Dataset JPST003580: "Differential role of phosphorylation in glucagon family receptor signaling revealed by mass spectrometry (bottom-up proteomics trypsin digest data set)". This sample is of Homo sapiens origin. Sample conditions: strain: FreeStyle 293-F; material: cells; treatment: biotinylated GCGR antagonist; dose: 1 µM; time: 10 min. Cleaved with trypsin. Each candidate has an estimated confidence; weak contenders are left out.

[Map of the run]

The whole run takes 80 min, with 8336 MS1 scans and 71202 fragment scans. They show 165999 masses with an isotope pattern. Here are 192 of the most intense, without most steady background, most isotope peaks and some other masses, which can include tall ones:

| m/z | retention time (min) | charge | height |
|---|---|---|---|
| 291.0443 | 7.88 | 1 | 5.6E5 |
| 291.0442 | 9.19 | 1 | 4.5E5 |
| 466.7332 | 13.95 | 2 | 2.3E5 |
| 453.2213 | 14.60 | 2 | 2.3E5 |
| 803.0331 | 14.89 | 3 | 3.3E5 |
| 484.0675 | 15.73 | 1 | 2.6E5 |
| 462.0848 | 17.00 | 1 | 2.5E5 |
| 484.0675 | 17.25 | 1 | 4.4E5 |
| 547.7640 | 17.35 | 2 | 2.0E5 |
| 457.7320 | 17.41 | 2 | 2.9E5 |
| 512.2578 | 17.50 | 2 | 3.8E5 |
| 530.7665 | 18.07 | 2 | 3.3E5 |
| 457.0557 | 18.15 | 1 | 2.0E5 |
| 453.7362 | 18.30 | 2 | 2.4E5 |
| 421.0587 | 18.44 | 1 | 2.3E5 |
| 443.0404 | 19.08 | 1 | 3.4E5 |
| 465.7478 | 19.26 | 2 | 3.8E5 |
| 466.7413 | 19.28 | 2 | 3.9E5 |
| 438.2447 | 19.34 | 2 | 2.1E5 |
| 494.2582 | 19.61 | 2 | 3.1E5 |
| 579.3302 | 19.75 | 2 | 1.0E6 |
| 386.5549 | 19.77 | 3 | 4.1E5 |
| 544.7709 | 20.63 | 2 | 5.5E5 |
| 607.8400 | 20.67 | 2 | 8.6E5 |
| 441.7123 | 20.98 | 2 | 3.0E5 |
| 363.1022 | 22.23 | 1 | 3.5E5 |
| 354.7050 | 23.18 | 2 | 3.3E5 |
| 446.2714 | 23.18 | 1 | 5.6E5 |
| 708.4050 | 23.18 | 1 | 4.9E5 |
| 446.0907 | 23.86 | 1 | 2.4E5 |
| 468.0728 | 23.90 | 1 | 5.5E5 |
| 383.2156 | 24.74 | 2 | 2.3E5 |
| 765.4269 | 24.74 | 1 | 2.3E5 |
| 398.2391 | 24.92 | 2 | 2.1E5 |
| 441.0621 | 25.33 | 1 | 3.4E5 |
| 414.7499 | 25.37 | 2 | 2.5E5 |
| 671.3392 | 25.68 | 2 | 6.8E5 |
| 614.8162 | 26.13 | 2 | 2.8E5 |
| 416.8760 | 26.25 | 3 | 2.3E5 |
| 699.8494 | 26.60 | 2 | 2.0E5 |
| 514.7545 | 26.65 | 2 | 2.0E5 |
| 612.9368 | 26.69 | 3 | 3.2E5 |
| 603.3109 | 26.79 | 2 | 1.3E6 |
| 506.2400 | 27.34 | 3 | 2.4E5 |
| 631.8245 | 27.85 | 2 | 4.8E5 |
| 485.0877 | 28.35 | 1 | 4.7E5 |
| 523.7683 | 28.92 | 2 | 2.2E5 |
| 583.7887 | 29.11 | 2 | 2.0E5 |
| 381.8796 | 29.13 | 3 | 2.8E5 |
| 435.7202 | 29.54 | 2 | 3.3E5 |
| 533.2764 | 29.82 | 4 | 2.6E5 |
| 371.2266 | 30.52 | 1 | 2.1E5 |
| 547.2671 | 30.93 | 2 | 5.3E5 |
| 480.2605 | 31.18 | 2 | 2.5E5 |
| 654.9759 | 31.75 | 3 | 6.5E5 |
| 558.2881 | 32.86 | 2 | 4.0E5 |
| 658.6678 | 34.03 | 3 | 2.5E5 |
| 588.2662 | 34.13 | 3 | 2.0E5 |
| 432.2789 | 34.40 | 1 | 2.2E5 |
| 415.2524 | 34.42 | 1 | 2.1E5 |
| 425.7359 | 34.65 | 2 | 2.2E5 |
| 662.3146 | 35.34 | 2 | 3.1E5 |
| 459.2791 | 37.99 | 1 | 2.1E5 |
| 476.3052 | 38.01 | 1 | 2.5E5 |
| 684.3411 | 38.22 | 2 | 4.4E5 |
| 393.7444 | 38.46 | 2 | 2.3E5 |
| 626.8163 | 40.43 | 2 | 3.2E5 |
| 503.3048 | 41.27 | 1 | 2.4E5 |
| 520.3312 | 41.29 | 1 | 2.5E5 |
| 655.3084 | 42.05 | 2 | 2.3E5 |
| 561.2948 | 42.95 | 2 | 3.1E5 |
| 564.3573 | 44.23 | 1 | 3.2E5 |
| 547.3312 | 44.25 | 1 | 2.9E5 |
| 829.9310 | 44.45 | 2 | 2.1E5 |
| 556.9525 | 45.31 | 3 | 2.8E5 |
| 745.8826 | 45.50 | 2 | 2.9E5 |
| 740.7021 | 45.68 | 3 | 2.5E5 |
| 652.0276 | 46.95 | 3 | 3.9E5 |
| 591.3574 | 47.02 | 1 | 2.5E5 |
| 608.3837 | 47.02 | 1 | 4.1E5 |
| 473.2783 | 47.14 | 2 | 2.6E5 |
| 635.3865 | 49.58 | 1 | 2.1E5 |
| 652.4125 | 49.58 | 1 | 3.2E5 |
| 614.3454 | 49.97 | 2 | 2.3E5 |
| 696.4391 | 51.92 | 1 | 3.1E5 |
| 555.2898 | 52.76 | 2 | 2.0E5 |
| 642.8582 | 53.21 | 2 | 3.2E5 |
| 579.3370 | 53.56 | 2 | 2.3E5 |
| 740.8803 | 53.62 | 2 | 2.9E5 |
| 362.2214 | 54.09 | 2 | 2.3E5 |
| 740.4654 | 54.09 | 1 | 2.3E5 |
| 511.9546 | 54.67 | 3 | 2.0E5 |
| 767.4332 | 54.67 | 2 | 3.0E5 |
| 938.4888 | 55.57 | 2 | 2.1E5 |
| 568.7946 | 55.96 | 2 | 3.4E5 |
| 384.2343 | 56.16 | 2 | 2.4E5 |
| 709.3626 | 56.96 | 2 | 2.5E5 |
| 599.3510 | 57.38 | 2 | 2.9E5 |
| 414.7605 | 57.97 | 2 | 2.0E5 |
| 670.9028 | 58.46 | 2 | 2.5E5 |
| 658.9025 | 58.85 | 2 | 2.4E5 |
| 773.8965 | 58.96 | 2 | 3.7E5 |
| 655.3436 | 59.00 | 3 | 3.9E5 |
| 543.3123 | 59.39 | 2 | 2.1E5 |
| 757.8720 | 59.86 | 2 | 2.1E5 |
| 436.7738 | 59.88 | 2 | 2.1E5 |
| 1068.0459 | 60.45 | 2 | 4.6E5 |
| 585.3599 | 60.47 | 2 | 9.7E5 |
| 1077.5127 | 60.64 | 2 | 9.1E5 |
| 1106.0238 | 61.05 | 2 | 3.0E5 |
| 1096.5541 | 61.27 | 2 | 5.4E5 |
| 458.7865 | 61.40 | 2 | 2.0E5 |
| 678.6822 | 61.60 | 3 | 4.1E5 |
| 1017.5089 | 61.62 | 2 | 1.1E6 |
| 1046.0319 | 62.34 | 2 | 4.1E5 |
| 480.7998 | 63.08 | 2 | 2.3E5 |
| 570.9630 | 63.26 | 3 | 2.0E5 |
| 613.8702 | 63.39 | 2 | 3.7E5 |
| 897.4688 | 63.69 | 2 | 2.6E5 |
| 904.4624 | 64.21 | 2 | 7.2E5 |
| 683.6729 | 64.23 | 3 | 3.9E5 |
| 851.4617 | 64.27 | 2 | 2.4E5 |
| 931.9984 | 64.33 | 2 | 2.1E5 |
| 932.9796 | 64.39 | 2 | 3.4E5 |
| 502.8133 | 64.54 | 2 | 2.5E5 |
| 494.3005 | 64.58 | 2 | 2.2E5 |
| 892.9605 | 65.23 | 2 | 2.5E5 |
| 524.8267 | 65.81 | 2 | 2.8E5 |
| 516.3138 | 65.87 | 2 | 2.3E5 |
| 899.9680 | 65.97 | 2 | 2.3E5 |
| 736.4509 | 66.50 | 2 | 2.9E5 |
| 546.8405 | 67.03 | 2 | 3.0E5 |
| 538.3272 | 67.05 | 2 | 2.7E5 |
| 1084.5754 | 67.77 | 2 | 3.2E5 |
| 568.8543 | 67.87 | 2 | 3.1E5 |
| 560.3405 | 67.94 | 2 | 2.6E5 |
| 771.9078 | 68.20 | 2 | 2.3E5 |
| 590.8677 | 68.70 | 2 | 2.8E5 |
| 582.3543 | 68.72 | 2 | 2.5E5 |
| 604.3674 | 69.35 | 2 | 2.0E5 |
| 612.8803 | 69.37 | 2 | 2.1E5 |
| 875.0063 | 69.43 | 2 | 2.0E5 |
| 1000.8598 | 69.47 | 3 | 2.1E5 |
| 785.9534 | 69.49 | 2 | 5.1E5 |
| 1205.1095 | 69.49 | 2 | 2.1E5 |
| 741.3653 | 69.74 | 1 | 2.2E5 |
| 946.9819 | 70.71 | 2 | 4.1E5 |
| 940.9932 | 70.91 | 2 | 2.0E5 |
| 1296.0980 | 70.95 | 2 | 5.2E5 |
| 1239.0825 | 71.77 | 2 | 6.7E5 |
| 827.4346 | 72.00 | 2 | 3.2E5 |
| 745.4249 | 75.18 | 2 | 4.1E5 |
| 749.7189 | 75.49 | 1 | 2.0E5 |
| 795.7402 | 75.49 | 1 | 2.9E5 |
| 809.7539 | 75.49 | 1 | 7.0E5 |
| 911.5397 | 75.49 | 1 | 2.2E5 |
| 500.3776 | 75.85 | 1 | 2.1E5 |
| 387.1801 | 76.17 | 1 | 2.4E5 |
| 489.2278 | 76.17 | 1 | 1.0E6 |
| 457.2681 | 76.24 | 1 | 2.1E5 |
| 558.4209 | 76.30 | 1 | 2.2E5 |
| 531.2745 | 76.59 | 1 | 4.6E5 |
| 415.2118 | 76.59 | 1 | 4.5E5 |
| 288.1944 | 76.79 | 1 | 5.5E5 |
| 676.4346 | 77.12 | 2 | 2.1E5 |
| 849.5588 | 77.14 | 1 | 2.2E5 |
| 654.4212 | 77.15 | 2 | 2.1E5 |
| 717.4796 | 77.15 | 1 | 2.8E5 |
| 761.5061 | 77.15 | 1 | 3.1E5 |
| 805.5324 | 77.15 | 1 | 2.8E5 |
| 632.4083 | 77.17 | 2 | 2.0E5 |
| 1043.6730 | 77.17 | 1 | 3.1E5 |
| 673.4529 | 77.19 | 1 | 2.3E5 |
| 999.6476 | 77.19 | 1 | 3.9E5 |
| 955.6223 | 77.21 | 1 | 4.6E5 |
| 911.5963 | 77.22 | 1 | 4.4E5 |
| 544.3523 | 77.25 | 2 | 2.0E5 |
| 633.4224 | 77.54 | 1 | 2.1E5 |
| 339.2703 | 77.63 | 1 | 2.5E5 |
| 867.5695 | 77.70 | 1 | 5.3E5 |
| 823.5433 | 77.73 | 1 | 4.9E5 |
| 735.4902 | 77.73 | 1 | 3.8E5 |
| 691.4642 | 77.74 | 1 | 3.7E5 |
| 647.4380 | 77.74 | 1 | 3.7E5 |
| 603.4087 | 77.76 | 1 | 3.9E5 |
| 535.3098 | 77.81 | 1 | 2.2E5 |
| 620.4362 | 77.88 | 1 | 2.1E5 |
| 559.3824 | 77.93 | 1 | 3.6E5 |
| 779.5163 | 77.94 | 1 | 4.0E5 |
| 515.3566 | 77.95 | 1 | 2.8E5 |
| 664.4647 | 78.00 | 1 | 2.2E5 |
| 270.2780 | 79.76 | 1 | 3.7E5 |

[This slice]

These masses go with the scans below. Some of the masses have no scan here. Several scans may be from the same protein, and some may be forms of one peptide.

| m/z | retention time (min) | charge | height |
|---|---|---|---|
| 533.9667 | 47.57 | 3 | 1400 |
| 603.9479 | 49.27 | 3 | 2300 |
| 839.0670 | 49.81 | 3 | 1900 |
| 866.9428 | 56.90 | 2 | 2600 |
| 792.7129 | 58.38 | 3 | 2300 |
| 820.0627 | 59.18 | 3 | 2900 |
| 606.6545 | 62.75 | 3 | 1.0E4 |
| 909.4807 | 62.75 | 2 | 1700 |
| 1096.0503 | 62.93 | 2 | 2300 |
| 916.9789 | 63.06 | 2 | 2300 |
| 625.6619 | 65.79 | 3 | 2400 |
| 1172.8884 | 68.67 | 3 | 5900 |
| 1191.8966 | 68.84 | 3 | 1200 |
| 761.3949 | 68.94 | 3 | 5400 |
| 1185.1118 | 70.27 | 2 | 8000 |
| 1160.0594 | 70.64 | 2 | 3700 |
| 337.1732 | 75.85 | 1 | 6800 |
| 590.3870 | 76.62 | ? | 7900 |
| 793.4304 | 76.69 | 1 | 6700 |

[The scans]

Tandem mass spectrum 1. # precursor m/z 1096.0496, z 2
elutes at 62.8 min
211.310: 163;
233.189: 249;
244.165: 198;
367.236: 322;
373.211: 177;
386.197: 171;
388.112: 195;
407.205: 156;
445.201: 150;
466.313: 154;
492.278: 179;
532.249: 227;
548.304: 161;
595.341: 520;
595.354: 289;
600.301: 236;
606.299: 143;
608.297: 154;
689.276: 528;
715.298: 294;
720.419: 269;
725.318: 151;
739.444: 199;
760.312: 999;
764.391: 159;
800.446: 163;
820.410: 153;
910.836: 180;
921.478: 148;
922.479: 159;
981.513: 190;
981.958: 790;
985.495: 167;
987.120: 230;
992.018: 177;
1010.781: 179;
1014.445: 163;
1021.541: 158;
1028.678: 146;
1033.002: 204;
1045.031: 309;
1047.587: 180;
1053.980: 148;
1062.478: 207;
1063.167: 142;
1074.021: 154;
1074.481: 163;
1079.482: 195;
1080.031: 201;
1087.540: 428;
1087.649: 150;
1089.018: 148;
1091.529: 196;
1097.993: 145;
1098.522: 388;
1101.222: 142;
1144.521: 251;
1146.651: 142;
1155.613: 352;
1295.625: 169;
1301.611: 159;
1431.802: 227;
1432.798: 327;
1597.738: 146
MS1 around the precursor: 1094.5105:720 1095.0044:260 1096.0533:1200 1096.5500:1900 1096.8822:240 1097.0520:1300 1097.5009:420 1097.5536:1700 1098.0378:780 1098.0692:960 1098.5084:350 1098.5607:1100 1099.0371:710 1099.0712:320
Likeliest peptide: (cam)-FPEEEAPSTVLSQNLFTPK
Posterior probability: 40%
Runners-up: other, 60%
Fragment annotation: {"y2 +PK": 244.165, "y4 +FT": 492.278, "y9": 1047.587, "y10 +V": 1146.651, "y13 +PST": 1431.802, "b5": 689.276, "b6 +A": 760.312, "b10": 1144.521, "y18-NH3^2": 985.495, "prec-NH3^2": 1087.540, "y13 iso1": 1432.798}

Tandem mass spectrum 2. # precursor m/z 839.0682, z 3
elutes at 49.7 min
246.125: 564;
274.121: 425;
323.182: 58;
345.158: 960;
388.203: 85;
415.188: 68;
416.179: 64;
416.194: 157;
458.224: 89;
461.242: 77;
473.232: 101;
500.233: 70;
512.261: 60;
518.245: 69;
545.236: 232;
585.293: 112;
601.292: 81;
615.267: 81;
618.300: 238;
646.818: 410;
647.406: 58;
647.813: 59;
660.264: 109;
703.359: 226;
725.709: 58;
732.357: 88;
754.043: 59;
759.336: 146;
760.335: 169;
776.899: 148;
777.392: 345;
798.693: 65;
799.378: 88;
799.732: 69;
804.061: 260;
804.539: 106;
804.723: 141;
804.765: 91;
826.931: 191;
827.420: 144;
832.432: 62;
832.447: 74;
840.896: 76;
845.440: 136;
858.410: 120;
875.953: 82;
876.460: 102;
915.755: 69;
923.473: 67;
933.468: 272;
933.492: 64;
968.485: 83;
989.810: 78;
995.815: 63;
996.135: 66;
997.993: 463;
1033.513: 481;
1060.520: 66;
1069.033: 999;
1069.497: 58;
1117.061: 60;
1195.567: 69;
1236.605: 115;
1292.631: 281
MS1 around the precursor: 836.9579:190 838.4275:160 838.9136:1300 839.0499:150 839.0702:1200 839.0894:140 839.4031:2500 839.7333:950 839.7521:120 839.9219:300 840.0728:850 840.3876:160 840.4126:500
Likeliest peptide: C(cam)LAAEDVVFIGPDTH(cam)AIQAMGDK
Posterior probability: 25%
Runners-up: C(cam)LAAEDVVFIGPD(cam)THAIQAMGDK, 5%; other, 70%
The site of the modification is ambiguous.
Fragment annotation for the first candidate: {"b2 +C(cam)L": 274.121, "b3 +A": 345.158, "b4 +A": 416.194, "b5 +E": 545.236, "b6 +D": 660.264, "b7 +V": 759.336, "b8 +V": 858.410, "b18^2": 997.993, "b19^2 +A": 1033.513, "a2": 246.125, "a4": 388.203, "int. DVVF": 461.242}

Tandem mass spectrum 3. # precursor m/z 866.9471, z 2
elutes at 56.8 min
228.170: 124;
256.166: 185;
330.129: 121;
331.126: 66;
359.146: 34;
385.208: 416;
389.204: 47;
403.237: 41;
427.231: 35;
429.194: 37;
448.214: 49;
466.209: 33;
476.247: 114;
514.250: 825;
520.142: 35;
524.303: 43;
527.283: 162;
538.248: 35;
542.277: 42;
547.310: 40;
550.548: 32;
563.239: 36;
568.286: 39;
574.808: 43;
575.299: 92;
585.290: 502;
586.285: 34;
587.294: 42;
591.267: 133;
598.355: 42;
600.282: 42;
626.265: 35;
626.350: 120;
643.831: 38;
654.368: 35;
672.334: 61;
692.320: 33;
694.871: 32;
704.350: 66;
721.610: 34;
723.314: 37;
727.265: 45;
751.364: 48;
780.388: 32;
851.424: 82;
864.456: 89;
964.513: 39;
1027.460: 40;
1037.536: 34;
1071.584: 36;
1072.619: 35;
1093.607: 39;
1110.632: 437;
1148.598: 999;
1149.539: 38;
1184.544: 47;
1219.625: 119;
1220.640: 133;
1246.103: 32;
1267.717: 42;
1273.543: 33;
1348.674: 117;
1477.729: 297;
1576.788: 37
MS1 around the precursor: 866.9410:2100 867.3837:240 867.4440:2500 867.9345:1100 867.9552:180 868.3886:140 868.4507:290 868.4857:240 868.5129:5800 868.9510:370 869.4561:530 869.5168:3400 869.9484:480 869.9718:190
Likeliest peptide: (cam)-VVEEAPSIFLDAETR
Posterior probability: 90%
Fragment annotation: {"y4": 476.247, "y5 +D": 591.267, "y6 +L": 704.350, "y7 +F": 851.424, "y8 +I": 964.513, "y10 +PS": 1148.598, "y10^2": 574.808, "y11 +A": 1219.625, "y12 +E": 1348.674, "y13 +E": 1477.729, "y14 +V": 1576.788, "b2 +(cam)-VV": 256.166, "b3 +E": 385.208, "b4 +E": 514.250, "b5 +A": 585.290, "y14-NH3^2": 780.388, "b7-H2O": 751.364, "b8-H2O": 864.456, "a2": 228.170, "int. EEA": 330.129}

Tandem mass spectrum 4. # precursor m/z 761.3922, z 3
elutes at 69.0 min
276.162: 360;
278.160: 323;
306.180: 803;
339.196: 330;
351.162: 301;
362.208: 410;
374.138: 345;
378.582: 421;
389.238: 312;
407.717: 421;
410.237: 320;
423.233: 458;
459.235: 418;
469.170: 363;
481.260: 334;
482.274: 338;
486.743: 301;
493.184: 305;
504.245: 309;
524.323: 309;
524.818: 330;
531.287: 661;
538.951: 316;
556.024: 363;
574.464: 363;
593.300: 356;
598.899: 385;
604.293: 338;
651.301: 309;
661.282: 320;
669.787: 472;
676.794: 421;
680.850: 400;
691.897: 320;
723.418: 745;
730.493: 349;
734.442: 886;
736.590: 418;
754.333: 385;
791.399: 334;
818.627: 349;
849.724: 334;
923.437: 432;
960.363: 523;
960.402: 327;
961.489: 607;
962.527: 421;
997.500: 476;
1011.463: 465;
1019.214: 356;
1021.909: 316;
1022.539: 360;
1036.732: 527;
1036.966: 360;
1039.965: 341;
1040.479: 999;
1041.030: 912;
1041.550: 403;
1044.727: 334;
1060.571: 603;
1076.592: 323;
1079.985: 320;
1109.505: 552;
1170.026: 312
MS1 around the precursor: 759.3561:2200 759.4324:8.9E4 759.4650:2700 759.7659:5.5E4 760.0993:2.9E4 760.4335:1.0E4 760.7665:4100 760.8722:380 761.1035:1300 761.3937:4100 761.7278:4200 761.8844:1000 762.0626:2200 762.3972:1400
Likeliest peptide: (cam)-IYLTADNLVLNLQDESFTR
Posterior probability: 35%
Runners-up: other, 65%
Fragment annotation: {"y2 +TR": 276.162, "y3 +F": 423.233, "y6 +DES": 754.333, "y9 +NLQ": 1109.505, "b8": 961.489, "b9 +V": 1060.571, "a2": 306.180}

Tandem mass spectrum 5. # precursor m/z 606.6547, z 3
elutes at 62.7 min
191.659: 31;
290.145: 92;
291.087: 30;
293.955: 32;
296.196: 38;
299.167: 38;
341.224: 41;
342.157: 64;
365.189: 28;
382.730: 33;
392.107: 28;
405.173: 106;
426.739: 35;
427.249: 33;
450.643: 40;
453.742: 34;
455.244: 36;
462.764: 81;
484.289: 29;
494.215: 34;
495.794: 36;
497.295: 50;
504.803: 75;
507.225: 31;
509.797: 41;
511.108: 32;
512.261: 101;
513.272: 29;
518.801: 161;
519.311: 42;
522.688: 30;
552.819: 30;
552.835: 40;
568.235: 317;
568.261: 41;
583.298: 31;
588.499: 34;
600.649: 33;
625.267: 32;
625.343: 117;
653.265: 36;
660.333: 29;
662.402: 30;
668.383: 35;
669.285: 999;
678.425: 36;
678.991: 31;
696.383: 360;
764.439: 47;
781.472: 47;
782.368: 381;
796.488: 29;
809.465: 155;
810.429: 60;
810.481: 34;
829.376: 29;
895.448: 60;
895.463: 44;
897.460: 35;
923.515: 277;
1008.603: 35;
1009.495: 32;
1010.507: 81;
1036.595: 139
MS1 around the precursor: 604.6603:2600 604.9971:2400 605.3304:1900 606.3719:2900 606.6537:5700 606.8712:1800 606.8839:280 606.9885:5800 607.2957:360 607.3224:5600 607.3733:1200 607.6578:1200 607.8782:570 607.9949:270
Likeliest peptide: FGHLGLAINLITYDDR
Posterior probability: 99%
Fragment annotation: {"y2 +DR": 290.145, "y3 +D": 405.173, "y4 +Y": 568.235, "y5 +T": 669.285, "y6 +I": 782.368, "y7 +L": 895.448, "y8 +N": 1009.495, "b3 +FGH": 342.157, "b4 +L": 455.244, "b5 +G": 512.261, "b6 +L": 625.343, "b7 +A": 696.383, "b8 +I": 809.465, "b9 +N": 923.515, "b10 +L": 1036.595, "b10^2": 518.801, "b9-NH3^2": 453.742, "b10-H2O^2": 509.797, "a7": 668.383, "a8": 781.472, "a10": 1008.603, "prec-H2O^3": 600.649}

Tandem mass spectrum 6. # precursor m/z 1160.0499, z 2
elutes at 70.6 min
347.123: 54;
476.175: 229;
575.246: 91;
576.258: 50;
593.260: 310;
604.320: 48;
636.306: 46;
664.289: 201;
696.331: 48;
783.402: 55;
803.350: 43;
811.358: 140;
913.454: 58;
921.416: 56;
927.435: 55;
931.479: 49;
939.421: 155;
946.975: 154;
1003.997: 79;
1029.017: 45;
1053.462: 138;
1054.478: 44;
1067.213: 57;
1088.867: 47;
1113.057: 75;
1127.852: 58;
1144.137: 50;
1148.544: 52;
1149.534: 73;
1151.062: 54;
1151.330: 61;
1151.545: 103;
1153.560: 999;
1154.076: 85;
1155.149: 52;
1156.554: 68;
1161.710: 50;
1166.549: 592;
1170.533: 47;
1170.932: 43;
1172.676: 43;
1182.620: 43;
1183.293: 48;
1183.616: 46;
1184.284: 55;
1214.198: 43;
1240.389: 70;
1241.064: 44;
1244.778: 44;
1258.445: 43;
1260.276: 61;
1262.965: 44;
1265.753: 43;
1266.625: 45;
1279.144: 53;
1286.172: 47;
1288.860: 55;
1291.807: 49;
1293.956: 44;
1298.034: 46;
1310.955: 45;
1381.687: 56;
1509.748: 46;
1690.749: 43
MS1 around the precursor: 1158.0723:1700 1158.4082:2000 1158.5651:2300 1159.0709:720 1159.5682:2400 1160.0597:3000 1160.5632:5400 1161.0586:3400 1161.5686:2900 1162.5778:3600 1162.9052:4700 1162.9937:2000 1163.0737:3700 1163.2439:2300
Likeliest peptide: DSGSFVAFQNIPGSELMSSFAK
Posterior probability: 90%
Fragment annotation: {"y7": 783.402, "y11": 1153.560, "y12 +I": 1266.625, "y17^2": 913.454, "b4": 347.123, "b6 +FV": 593.260, "b7 +A": 664.289, "b8 +F": 811.358, "b9 +Q": 939.421, "b10 +N": 1053.462, "b11 +I": 1166.549, "b5-H2O": 476.175, "b6-H2O": 575.246, "b9-H2O": 921.416, "b11-H2O": 1148.544, "b11-NH3": 1149.534, "prec-H2O^2": 1151.062, "prec-NH3^2": 1151.545}

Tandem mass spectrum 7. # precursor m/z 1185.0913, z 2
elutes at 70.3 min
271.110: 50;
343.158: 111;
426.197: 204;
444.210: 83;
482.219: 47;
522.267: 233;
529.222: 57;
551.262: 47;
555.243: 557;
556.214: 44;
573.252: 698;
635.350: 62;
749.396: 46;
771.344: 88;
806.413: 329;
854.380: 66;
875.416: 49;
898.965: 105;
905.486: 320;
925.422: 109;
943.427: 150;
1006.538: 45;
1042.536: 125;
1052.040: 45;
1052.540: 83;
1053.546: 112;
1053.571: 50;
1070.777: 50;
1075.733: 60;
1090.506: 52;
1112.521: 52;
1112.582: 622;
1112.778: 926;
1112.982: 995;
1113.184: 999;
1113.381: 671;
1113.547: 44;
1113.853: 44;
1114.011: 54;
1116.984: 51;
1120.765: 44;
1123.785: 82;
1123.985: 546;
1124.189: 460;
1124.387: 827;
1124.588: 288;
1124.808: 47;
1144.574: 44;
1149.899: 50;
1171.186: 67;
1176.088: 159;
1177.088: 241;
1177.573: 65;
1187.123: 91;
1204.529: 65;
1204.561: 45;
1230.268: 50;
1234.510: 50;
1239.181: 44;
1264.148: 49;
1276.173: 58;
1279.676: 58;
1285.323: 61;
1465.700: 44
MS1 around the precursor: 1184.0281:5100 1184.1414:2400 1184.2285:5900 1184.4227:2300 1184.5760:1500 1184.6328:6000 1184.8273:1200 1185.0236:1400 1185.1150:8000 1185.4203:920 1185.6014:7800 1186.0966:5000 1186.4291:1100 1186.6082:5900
Likeliest peptide: (cam)-VEGTEPTTAFNLFVGNLNFNK
Posterior probability: 75%
Runners-up: other, 25%
Fragment annotation: {"y4": 522.267, "y5 +L": 635.350, "y6 +N": 749.396, "y7 +G": 806.413, "y8 +V": 905.486, "y9 +F": 1052.540, "y11 +NL": 1279.676, "y16^2": 898.965, "y19^2 +GTE": 1042.536, "b3 +(cam)-VEG": 343.158, "b4 +T": 444.210, "b5 +E": 573.252, "b7 +PT": 771.344, "b9 +TA": 943.427, "b10 +F": 1090.506, "b11 +N": 1204.561, "b4-H2O": 426.197, "b5-H2O": 555.243, "b8-H2O": 854.380, "b9-H2O": 925.422, "prec-H2O^2": 1176.088}

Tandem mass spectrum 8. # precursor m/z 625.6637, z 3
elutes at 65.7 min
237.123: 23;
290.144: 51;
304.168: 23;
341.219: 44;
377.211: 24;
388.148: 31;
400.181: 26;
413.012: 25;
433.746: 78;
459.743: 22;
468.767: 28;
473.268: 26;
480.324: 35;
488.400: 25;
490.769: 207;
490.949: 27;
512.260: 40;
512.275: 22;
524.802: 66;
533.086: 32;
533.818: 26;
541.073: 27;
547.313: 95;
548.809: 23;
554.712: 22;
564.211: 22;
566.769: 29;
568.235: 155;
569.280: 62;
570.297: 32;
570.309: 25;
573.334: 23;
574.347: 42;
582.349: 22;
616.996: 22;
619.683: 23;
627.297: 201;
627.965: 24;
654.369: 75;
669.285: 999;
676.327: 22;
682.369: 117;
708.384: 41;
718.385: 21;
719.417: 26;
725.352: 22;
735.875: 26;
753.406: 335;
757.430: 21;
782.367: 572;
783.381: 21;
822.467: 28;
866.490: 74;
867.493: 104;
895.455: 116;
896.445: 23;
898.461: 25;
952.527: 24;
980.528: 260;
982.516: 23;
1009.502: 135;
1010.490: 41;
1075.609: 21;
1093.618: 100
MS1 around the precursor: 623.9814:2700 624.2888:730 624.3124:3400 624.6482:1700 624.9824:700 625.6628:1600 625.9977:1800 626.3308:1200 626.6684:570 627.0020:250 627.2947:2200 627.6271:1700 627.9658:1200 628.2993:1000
Likeliest peptide: FGH(cam)LGLAINLITYDDR
Posterior probability: 45%
Runners-up: (cam)-FGHLGLAINLITYDDR, 15%; other, 40%
The site of the modification is ambiguous.
Fragment annotation for the first candidate: {"y2 +DR": 290.144, "y4 +YD": 568.235, "y5 +T": 669.285, "y6 +I": 782.367, "y7 +L": 895.455, "y8 +N": 1009.502, "b4": 512.260, "b5 +G": 569.280, "b6 +L": 682.369, "b7 +A": 753.406, "b7^2": 377.211, "b8 +I": 866.490, "b8^2": 433.746, "b9 +N": 980.528, "b9^2": 490.769, "b10 +L": 1093.618, "b10^2": 547.313, "b12^2 +IT": 654.369, "y3-NH3": 388.148, "b10-H2O": 1075.609, "int. INL": 341.219}

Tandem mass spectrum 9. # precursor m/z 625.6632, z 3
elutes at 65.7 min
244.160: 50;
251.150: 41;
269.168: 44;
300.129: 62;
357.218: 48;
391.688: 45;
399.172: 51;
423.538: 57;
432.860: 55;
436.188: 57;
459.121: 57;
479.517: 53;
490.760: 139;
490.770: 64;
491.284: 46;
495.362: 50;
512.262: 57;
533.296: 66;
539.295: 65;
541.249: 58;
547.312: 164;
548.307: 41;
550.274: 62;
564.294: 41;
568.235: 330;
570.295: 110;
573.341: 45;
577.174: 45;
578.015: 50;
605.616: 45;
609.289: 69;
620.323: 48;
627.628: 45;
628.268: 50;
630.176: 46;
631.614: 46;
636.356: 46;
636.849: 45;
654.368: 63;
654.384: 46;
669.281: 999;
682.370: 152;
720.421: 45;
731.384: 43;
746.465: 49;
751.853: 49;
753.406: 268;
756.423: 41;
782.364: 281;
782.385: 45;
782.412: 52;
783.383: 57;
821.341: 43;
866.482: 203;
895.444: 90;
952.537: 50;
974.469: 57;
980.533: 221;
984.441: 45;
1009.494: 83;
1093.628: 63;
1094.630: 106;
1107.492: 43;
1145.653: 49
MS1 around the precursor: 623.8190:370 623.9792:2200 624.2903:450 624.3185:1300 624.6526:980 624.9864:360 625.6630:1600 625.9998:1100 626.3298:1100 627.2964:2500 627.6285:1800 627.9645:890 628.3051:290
Against scan 5, the neutral mass is about 57.03 Da heavier. Recurring here: scan 5's y4, y5, y6, y7 and y8. Shifted by that mass: scan 5's b3 to 399.172, b4 to 512.262, b6 to 682.370, b7 to 753.406, b8 to 866.482.
Likeliest peptide: FGH(cam)LGLAINLITYDDR
Posterior probability: 50%
Runners-up: (cam)-FGHLGLAINLITYDDR, 10%; other, 40%
The site of the modification is ambiguous.
Fragment annotation for the first candidate: {"y4": 568.235, "y5 +T": 669.281, "y6 +I": 782.364, "y6^2": 391.688, "y7 +L": 895.444, "y8 +N": 1009.494, "b3 +FGH(cam)": 399.172, "b4 +L": 512.262, "b6 +GL": 682.370, "b7 +A": 753.406, "b8 +I": 866.482, "b9 +N": 980.533, "b9^2": 490.770, "b10 +L": 1093.628, "b10^2": 547.312, "b12^2 +IT": 654.384, "a6": 654.368, "a9": 952.537, "int. LITY": 491.284}

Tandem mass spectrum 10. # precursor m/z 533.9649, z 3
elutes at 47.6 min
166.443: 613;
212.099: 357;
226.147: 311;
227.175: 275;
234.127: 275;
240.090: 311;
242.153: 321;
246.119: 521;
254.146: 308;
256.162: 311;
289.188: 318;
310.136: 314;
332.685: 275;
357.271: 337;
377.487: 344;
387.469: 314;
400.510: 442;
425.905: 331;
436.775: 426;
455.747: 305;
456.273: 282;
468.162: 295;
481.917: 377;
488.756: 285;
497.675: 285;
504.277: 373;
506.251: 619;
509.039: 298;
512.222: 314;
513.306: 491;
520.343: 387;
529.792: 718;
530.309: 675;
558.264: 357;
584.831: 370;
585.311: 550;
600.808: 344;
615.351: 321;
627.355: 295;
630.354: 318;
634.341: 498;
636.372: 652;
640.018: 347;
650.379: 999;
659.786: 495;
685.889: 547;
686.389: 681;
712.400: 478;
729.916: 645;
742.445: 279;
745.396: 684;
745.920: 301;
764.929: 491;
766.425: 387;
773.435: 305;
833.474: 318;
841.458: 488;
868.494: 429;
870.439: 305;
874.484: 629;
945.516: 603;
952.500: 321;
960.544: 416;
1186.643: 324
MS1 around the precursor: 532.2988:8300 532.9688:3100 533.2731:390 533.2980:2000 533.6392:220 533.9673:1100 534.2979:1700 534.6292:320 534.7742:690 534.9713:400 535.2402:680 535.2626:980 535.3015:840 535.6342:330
Likeliest peptide: AASALQIATHTAFVAK
Posterior probability: 99%
Fragment annotation: {"y6": 636.372, "y7 +H": 773.435, "y8 +T": 874.484, "y9 +A": 945.516, "y11 +QI": 1186.643, "y12^2 +L": 650.379, "y13^2 +A": 685.889, "y15^2 +AS": 764.929, "y11-H2O^2": 584.831, "y11-NH3^2": 585.311, "b3-H2O": 212.099, "y13^2 iso1": 686.389}

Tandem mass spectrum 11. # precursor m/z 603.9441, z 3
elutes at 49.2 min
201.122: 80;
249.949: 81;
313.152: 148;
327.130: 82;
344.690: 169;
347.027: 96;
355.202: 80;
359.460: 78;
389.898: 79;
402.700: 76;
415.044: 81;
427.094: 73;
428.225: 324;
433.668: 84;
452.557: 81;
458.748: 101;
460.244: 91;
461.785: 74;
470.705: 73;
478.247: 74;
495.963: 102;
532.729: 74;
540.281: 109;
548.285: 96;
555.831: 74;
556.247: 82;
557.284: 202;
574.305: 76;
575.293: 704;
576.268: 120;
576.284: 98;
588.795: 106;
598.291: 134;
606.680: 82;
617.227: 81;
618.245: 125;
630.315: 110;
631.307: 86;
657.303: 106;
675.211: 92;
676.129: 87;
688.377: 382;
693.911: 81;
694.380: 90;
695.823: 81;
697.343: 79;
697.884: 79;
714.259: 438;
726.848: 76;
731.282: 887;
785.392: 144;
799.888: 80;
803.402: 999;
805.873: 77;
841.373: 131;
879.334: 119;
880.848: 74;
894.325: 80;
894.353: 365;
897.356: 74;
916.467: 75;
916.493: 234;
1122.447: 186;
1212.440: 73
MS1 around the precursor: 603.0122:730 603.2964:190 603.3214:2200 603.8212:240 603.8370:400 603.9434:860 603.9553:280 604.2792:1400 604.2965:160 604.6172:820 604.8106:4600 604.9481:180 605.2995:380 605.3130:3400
Likeliest peptide: KDDEENYLDLFSH(cam)K
Posterior probability: 70%
Runners-up: other, 30%
Fragment annotation: {"y3 +SH(cam)K": 428.225, "y4 +F": 575.293, "y5 +L": 688.377, "y5^2": 344.690, "y6 +D": 803.402, "y7 +L": 916.493, "y7^2": 458.748, "y8^2 +Y": 540.281, "y13^2": 841.373, "b6": 731.282, "b7 +Y": 894.353, "b9 +LD": 1122.447, "y4-H2O": 557.284, "y6-H2O": 785.392, "y9-NH3^2": 588.795, "b6-NH3": 714.259}

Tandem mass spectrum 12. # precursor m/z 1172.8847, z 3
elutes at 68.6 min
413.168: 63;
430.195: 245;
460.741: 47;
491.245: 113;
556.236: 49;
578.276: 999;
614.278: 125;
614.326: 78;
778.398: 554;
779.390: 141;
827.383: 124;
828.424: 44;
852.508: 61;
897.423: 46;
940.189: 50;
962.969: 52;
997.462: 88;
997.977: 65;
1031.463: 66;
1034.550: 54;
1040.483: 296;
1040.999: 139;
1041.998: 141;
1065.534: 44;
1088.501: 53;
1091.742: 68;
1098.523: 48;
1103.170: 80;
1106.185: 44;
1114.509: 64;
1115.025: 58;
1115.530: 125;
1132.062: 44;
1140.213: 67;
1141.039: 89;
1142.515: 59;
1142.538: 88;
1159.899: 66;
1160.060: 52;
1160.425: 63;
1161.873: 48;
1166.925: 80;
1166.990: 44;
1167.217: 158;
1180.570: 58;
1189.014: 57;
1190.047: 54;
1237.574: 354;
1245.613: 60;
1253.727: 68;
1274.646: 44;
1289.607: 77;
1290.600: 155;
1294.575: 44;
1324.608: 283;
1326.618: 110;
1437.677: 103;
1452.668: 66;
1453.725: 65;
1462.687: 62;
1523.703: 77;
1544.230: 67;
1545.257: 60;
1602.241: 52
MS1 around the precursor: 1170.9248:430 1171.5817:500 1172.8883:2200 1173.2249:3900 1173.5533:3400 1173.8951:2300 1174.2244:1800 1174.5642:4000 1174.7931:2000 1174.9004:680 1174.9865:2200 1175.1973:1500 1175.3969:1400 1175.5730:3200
Likeliest peptide: SNLDPSNVDSLFYAAQASQALSGC(cam)EISISNETK
Posterior probability: 90%
Fragment annotation: {"y4": 491.245, "y5 +S": 578.276, "y7 +SI": 778.398, "y10 +C(cam)EI": 1180.570, "y11 +G": 1237.574, "y12 +S": 1324.608, "y13 +L": 1437.677, "y19^2": 997.462, "y21^2 +YA": 1114.509, "y29^2": 1544.230, "b4": 430.195, "b6 +PS": 614.278, "b8 +NV": 827.383, "b11 +DSL": 1142.538, "b12 +F": 1289.607, "b13 +Y": 1452.668, "b14 +A": 1523.703, "b4-NH3": 413.168, "prec-NH3^3": 1167.217}

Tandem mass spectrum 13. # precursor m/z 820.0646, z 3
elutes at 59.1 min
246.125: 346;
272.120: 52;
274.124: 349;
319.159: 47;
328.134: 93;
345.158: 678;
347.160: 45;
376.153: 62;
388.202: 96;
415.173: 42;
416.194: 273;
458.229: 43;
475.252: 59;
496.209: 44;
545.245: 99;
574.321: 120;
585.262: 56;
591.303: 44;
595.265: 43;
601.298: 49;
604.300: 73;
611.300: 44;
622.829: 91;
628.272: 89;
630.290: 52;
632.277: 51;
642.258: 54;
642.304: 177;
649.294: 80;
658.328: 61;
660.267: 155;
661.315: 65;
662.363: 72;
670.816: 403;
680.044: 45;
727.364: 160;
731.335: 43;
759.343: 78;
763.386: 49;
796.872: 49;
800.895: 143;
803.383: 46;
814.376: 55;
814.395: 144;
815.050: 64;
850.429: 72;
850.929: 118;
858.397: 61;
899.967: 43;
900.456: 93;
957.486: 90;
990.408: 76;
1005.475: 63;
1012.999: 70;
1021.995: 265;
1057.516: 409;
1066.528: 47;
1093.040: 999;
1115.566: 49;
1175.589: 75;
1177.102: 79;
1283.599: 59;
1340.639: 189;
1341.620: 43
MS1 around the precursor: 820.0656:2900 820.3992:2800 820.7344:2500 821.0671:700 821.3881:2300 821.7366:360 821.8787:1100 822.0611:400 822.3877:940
Likeliest peptide: C(cam)LAAEDVVFIGPDTHAIQAMGDK
Posterior probability: 99%
Fragment annotation: {"y3 +GDK": 319.159, "y6 +QAM": 649.294, "y12": 1283.599, "y12^2": 642.304, "y13 +G": 1340.639, "y13^2": 670.816, "y14^2 +I": 727.364, "y15^2 +F": 800.895, "y16^2 +V": 850.429, "y17^2 +V": 899.967, "y18^2 +D": 957.486, "y19^2 +E": 1021.995, "y20^2 +A": 1057.516, "y21^2 +A": 1093.040, "b2 +C(cam)L": 274.124, "b3 +A": 345.158, "b4 +A": 416.194, "b5 +E": 545.245, "b6 +D": 660.267, "b7 +V": 759.343, "b8 +V": 858.397, "b9 +F": 1005.475, "b11 +IG": 1175.589, "y6-NH3": 632.277, "y11-NH3^2": 585.262, "y19-H2O^2": 1012.999, "b6-H2O": 642.258, "a2": 246.125, "a4": 388.202, "prec-NH3^3": 814.395, "y16^2 iso1": 850.929}

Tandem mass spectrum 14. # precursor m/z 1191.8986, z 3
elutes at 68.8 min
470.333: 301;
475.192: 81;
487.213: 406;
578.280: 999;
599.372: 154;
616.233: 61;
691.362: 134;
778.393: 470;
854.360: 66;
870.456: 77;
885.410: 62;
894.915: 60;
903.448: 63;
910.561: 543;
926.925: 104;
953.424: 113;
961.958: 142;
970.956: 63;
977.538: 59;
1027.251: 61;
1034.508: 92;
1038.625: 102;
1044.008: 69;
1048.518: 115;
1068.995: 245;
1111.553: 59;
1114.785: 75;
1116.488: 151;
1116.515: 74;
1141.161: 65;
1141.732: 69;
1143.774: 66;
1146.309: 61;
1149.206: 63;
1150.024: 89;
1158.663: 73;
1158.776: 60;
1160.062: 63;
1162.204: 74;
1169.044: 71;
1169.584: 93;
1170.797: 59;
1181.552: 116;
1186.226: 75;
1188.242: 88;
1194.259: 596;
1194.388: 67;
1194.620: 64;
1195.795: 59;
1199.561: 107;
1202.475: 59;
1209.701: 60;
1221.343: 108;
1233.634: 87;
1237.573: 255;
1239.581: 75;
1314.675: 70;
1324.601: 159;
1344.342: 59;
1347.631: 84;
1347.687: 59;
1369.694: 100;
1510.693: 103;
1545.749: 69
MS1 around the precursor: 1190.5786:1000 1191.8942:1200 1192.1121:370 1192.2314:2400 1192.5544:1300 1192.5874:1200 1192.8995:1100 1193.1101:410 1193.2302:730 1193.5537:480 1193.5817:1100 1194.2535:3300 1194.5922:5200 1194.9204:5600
Likeliest peptide: (cam)-SNLDPSNVDSLFYAAQASQALSGC(cam)EISISNETK
Posterior probability: 35%
Runners-up: other, 65%
Fragment annotation: {"y5": 578.280, "y6 +I": 691.362, "y7 +S": 778.393, "y11": 1237.573, "y12 +S": 1324.601, "y18^2": 961.958, "b4": 487.213, "b11": 1199.561, "b11-H2O": 1181.552, "prec-NH3^3": 1186.226}

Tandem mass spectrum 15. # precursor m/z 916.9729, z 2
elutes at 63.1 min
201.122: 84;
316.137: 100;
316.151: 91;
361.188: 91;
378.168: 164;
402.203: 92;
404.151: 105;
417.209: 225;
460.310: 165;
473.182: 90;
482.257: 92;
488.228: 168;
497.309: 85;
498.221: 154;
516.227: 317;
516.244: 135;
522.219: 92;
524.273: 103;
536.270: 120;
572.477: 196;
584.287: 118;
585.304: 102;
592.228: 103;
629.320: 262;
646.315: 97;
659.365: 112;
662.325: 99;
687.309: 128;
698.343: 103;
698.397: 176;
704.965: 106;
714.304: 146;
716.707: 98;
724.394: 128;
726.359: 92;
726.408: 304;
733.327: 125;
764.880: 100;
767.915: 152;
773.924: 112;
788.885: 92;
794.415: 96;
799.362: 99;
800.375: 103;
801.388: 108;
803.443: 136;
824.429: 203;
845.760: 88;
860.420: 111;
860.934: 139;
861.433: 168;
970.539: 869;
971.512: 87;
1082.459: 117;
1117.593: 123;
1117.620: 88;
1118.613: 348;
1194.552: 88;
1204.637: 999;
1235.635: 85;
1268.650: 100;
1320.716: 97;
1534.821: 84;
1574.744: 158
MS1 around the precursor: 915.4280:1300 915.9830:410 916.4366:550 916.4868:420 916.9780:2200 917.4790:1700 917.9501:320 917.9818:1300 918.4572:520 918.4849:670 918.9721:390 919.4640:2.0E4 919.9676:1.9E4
Likeliest peptide: IDASELSFPFHESILK
Posterior probability: 90%
Fragment annotation: {"y4": 460.310, "y6 +HE": 726.408, "y8 +PF": 970.539, "y9 +F": 1117.593, "y10 +S": 1204.637, "y11^2 +L": 659.365, "y15^2": 860.420, "b5": 516.227, "b6 +L": 629.320, "b12^2": 687.309, "y14-NH3^2": 794.415, "b5-H2O": 498.221, "b7-H2O": 698.343, "a2": 201.122}

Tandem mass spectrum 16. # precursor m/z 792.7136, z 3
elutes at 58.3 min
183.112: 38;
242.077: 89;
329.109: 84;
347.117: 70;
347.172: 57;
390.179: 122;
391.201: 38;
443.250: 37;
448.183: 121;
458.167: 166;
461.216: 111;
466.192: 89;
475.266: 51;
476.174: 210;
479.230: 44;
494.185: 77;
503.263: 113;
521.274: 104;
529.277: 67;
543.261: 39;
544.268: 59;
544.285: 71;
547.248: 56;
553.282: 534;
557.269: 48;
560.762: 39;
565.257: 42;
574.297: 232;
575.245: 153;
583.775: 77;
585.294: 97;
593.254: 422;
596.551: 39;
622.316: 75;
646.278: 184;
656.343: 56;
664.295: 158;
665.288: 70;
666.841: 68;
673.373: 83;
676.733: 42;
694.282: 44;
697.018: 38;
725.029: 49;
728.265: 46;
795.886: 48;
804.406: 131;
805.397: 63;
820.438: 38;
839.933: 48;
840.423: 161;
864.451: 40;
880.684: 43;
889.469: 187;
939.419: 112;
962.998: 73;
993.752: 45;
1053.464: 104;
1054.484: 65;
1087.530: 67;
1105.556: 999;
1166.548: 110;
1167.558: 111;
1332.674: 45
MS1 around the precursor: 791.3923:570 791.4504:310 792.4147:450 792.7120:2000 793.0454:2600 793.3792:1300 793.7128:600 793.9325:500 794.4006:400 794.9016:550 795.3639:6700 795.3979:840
Relative to scan 6, this peptide measures about 57.03 Da heavier. The peaks in common include scan 6's b4, b6, b7, b9, b10 and b11. Shifted by that mass: scan 6's y7 to 840.423.
Likeliest peptide: DSGSFVAFQNIPGSELM(cam)SSFAK
Posterior probability: 75%
Runners-up: other, 25%
Fragment annotation: {"y3^2 +FAK": 183.112, "y7": 840.423, "y10^2 +GSE": 557.269, "y20^2": 1087.530, "b4": 347.117, "b5 +F": 494.185, "b6 +V": 593.254, "b7 +A": 664.295, "b9 +FQ": 939.419, "b10 +N": 1053.464, "b11 +I": 1166.548, "y5-H2O": 521.274, "b3-H2O": 242.077, "b4-H2O": 329.109, "b5-H2O": 476.174, "b6-H2O": 575.245, "b7-H2O": 646.278, "a5": 466.192, "a6": 565.257, "int. AFQ": 347.172, "int. FQN": 390.179, "int. AFQN": 461.216, "int. FQNI": 503.263, "b11 iso1": 1167.558}

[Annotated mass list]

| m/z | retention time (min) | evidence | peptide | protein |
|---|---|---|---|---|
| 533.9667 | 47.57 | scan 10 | AASALQIATHTAFVAK | TMPO |
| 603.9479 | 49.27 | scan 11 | KDDEENYLDLFSH(cam)K (uncertain) | KHDRBS1, if the peptide is right |
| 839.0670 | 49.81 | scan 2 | C(cam)LAAEDVVFIGPDTH(cam)AIQAMGDK (only a guess) | PCCA, if the peptide is right |
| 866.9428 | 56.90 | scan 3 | (cam)-VVEEAPSIFLDAETR | PCCA |
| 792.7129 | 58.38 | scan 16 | DSGSFVAFQNIPGSELM(cam)SSFAK (uncertain) | TMPO, if the peptide is right |
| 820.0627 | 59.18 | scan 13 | C(cam)LAAEDVVFIGPDTHAIQAMGDK | PCCA |
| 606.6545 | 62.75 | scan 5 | FGHLGLAINLITYDDR | DDX6 |
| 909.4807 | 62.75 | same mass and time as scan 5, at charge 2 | FGHLGLAINLITYDDR | DDX6 |
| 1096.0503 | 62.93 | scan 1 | (cam)-FPEEEAPSTVLSQNLFTPK (only a guess) | RPN2, if the peptide is right |
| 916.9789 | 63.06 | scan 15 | IDASELSFPFHESILK | TMPO |
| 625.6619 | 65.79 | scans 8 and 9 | FGH(cam)LGLAINLITYDDR (uncertain) | DDX6, if the peptide is right |
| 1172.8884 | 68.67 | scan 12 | SNLDPSNVDSLFYAAQASQALSGC(cam)EISISNETK | RPN2 |
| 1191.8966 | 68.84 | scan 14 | (cam)-SNLDPSNVDSLFYAAQASQALSGC(cam)EISISNETK (only a guess) | RPN2, if the peptide is right |
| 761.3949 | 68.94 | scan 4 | (cam)-IYLTADNLVLNLQDESFTR (only a guess) | PHB2, if the peptide is right |
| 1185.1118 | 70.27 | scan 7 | (cam)-VEGTEPTTAFNLFVGNLNFNK (uncertain) | NCL, if the peptide is right |
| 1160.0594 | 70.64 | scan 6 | DSGSFVAFQNIPGSELMSSFAK | TMPO |
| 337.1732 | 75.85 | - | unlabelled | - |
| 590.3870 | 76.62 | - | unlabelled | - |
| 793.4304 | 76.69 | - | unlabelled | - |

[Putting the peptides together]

- Scans 3 and 13: 2 peptides of Propionyl-CoA carboxylase alpha chain, mitochondrial (PCCA, P05165). These scans cover residues 155-177 and 299-313 of its 728 residues. Scan 2 may belong here too.
- Scans 6, 10 and 15: 3 peptides of Lamina-associated polypeptide 2, isoform alpha (TMPO, P42166). These scans cover residues 441-462, 485-500 and 576-591 of its 694 residues. Scan 16 may belong here too.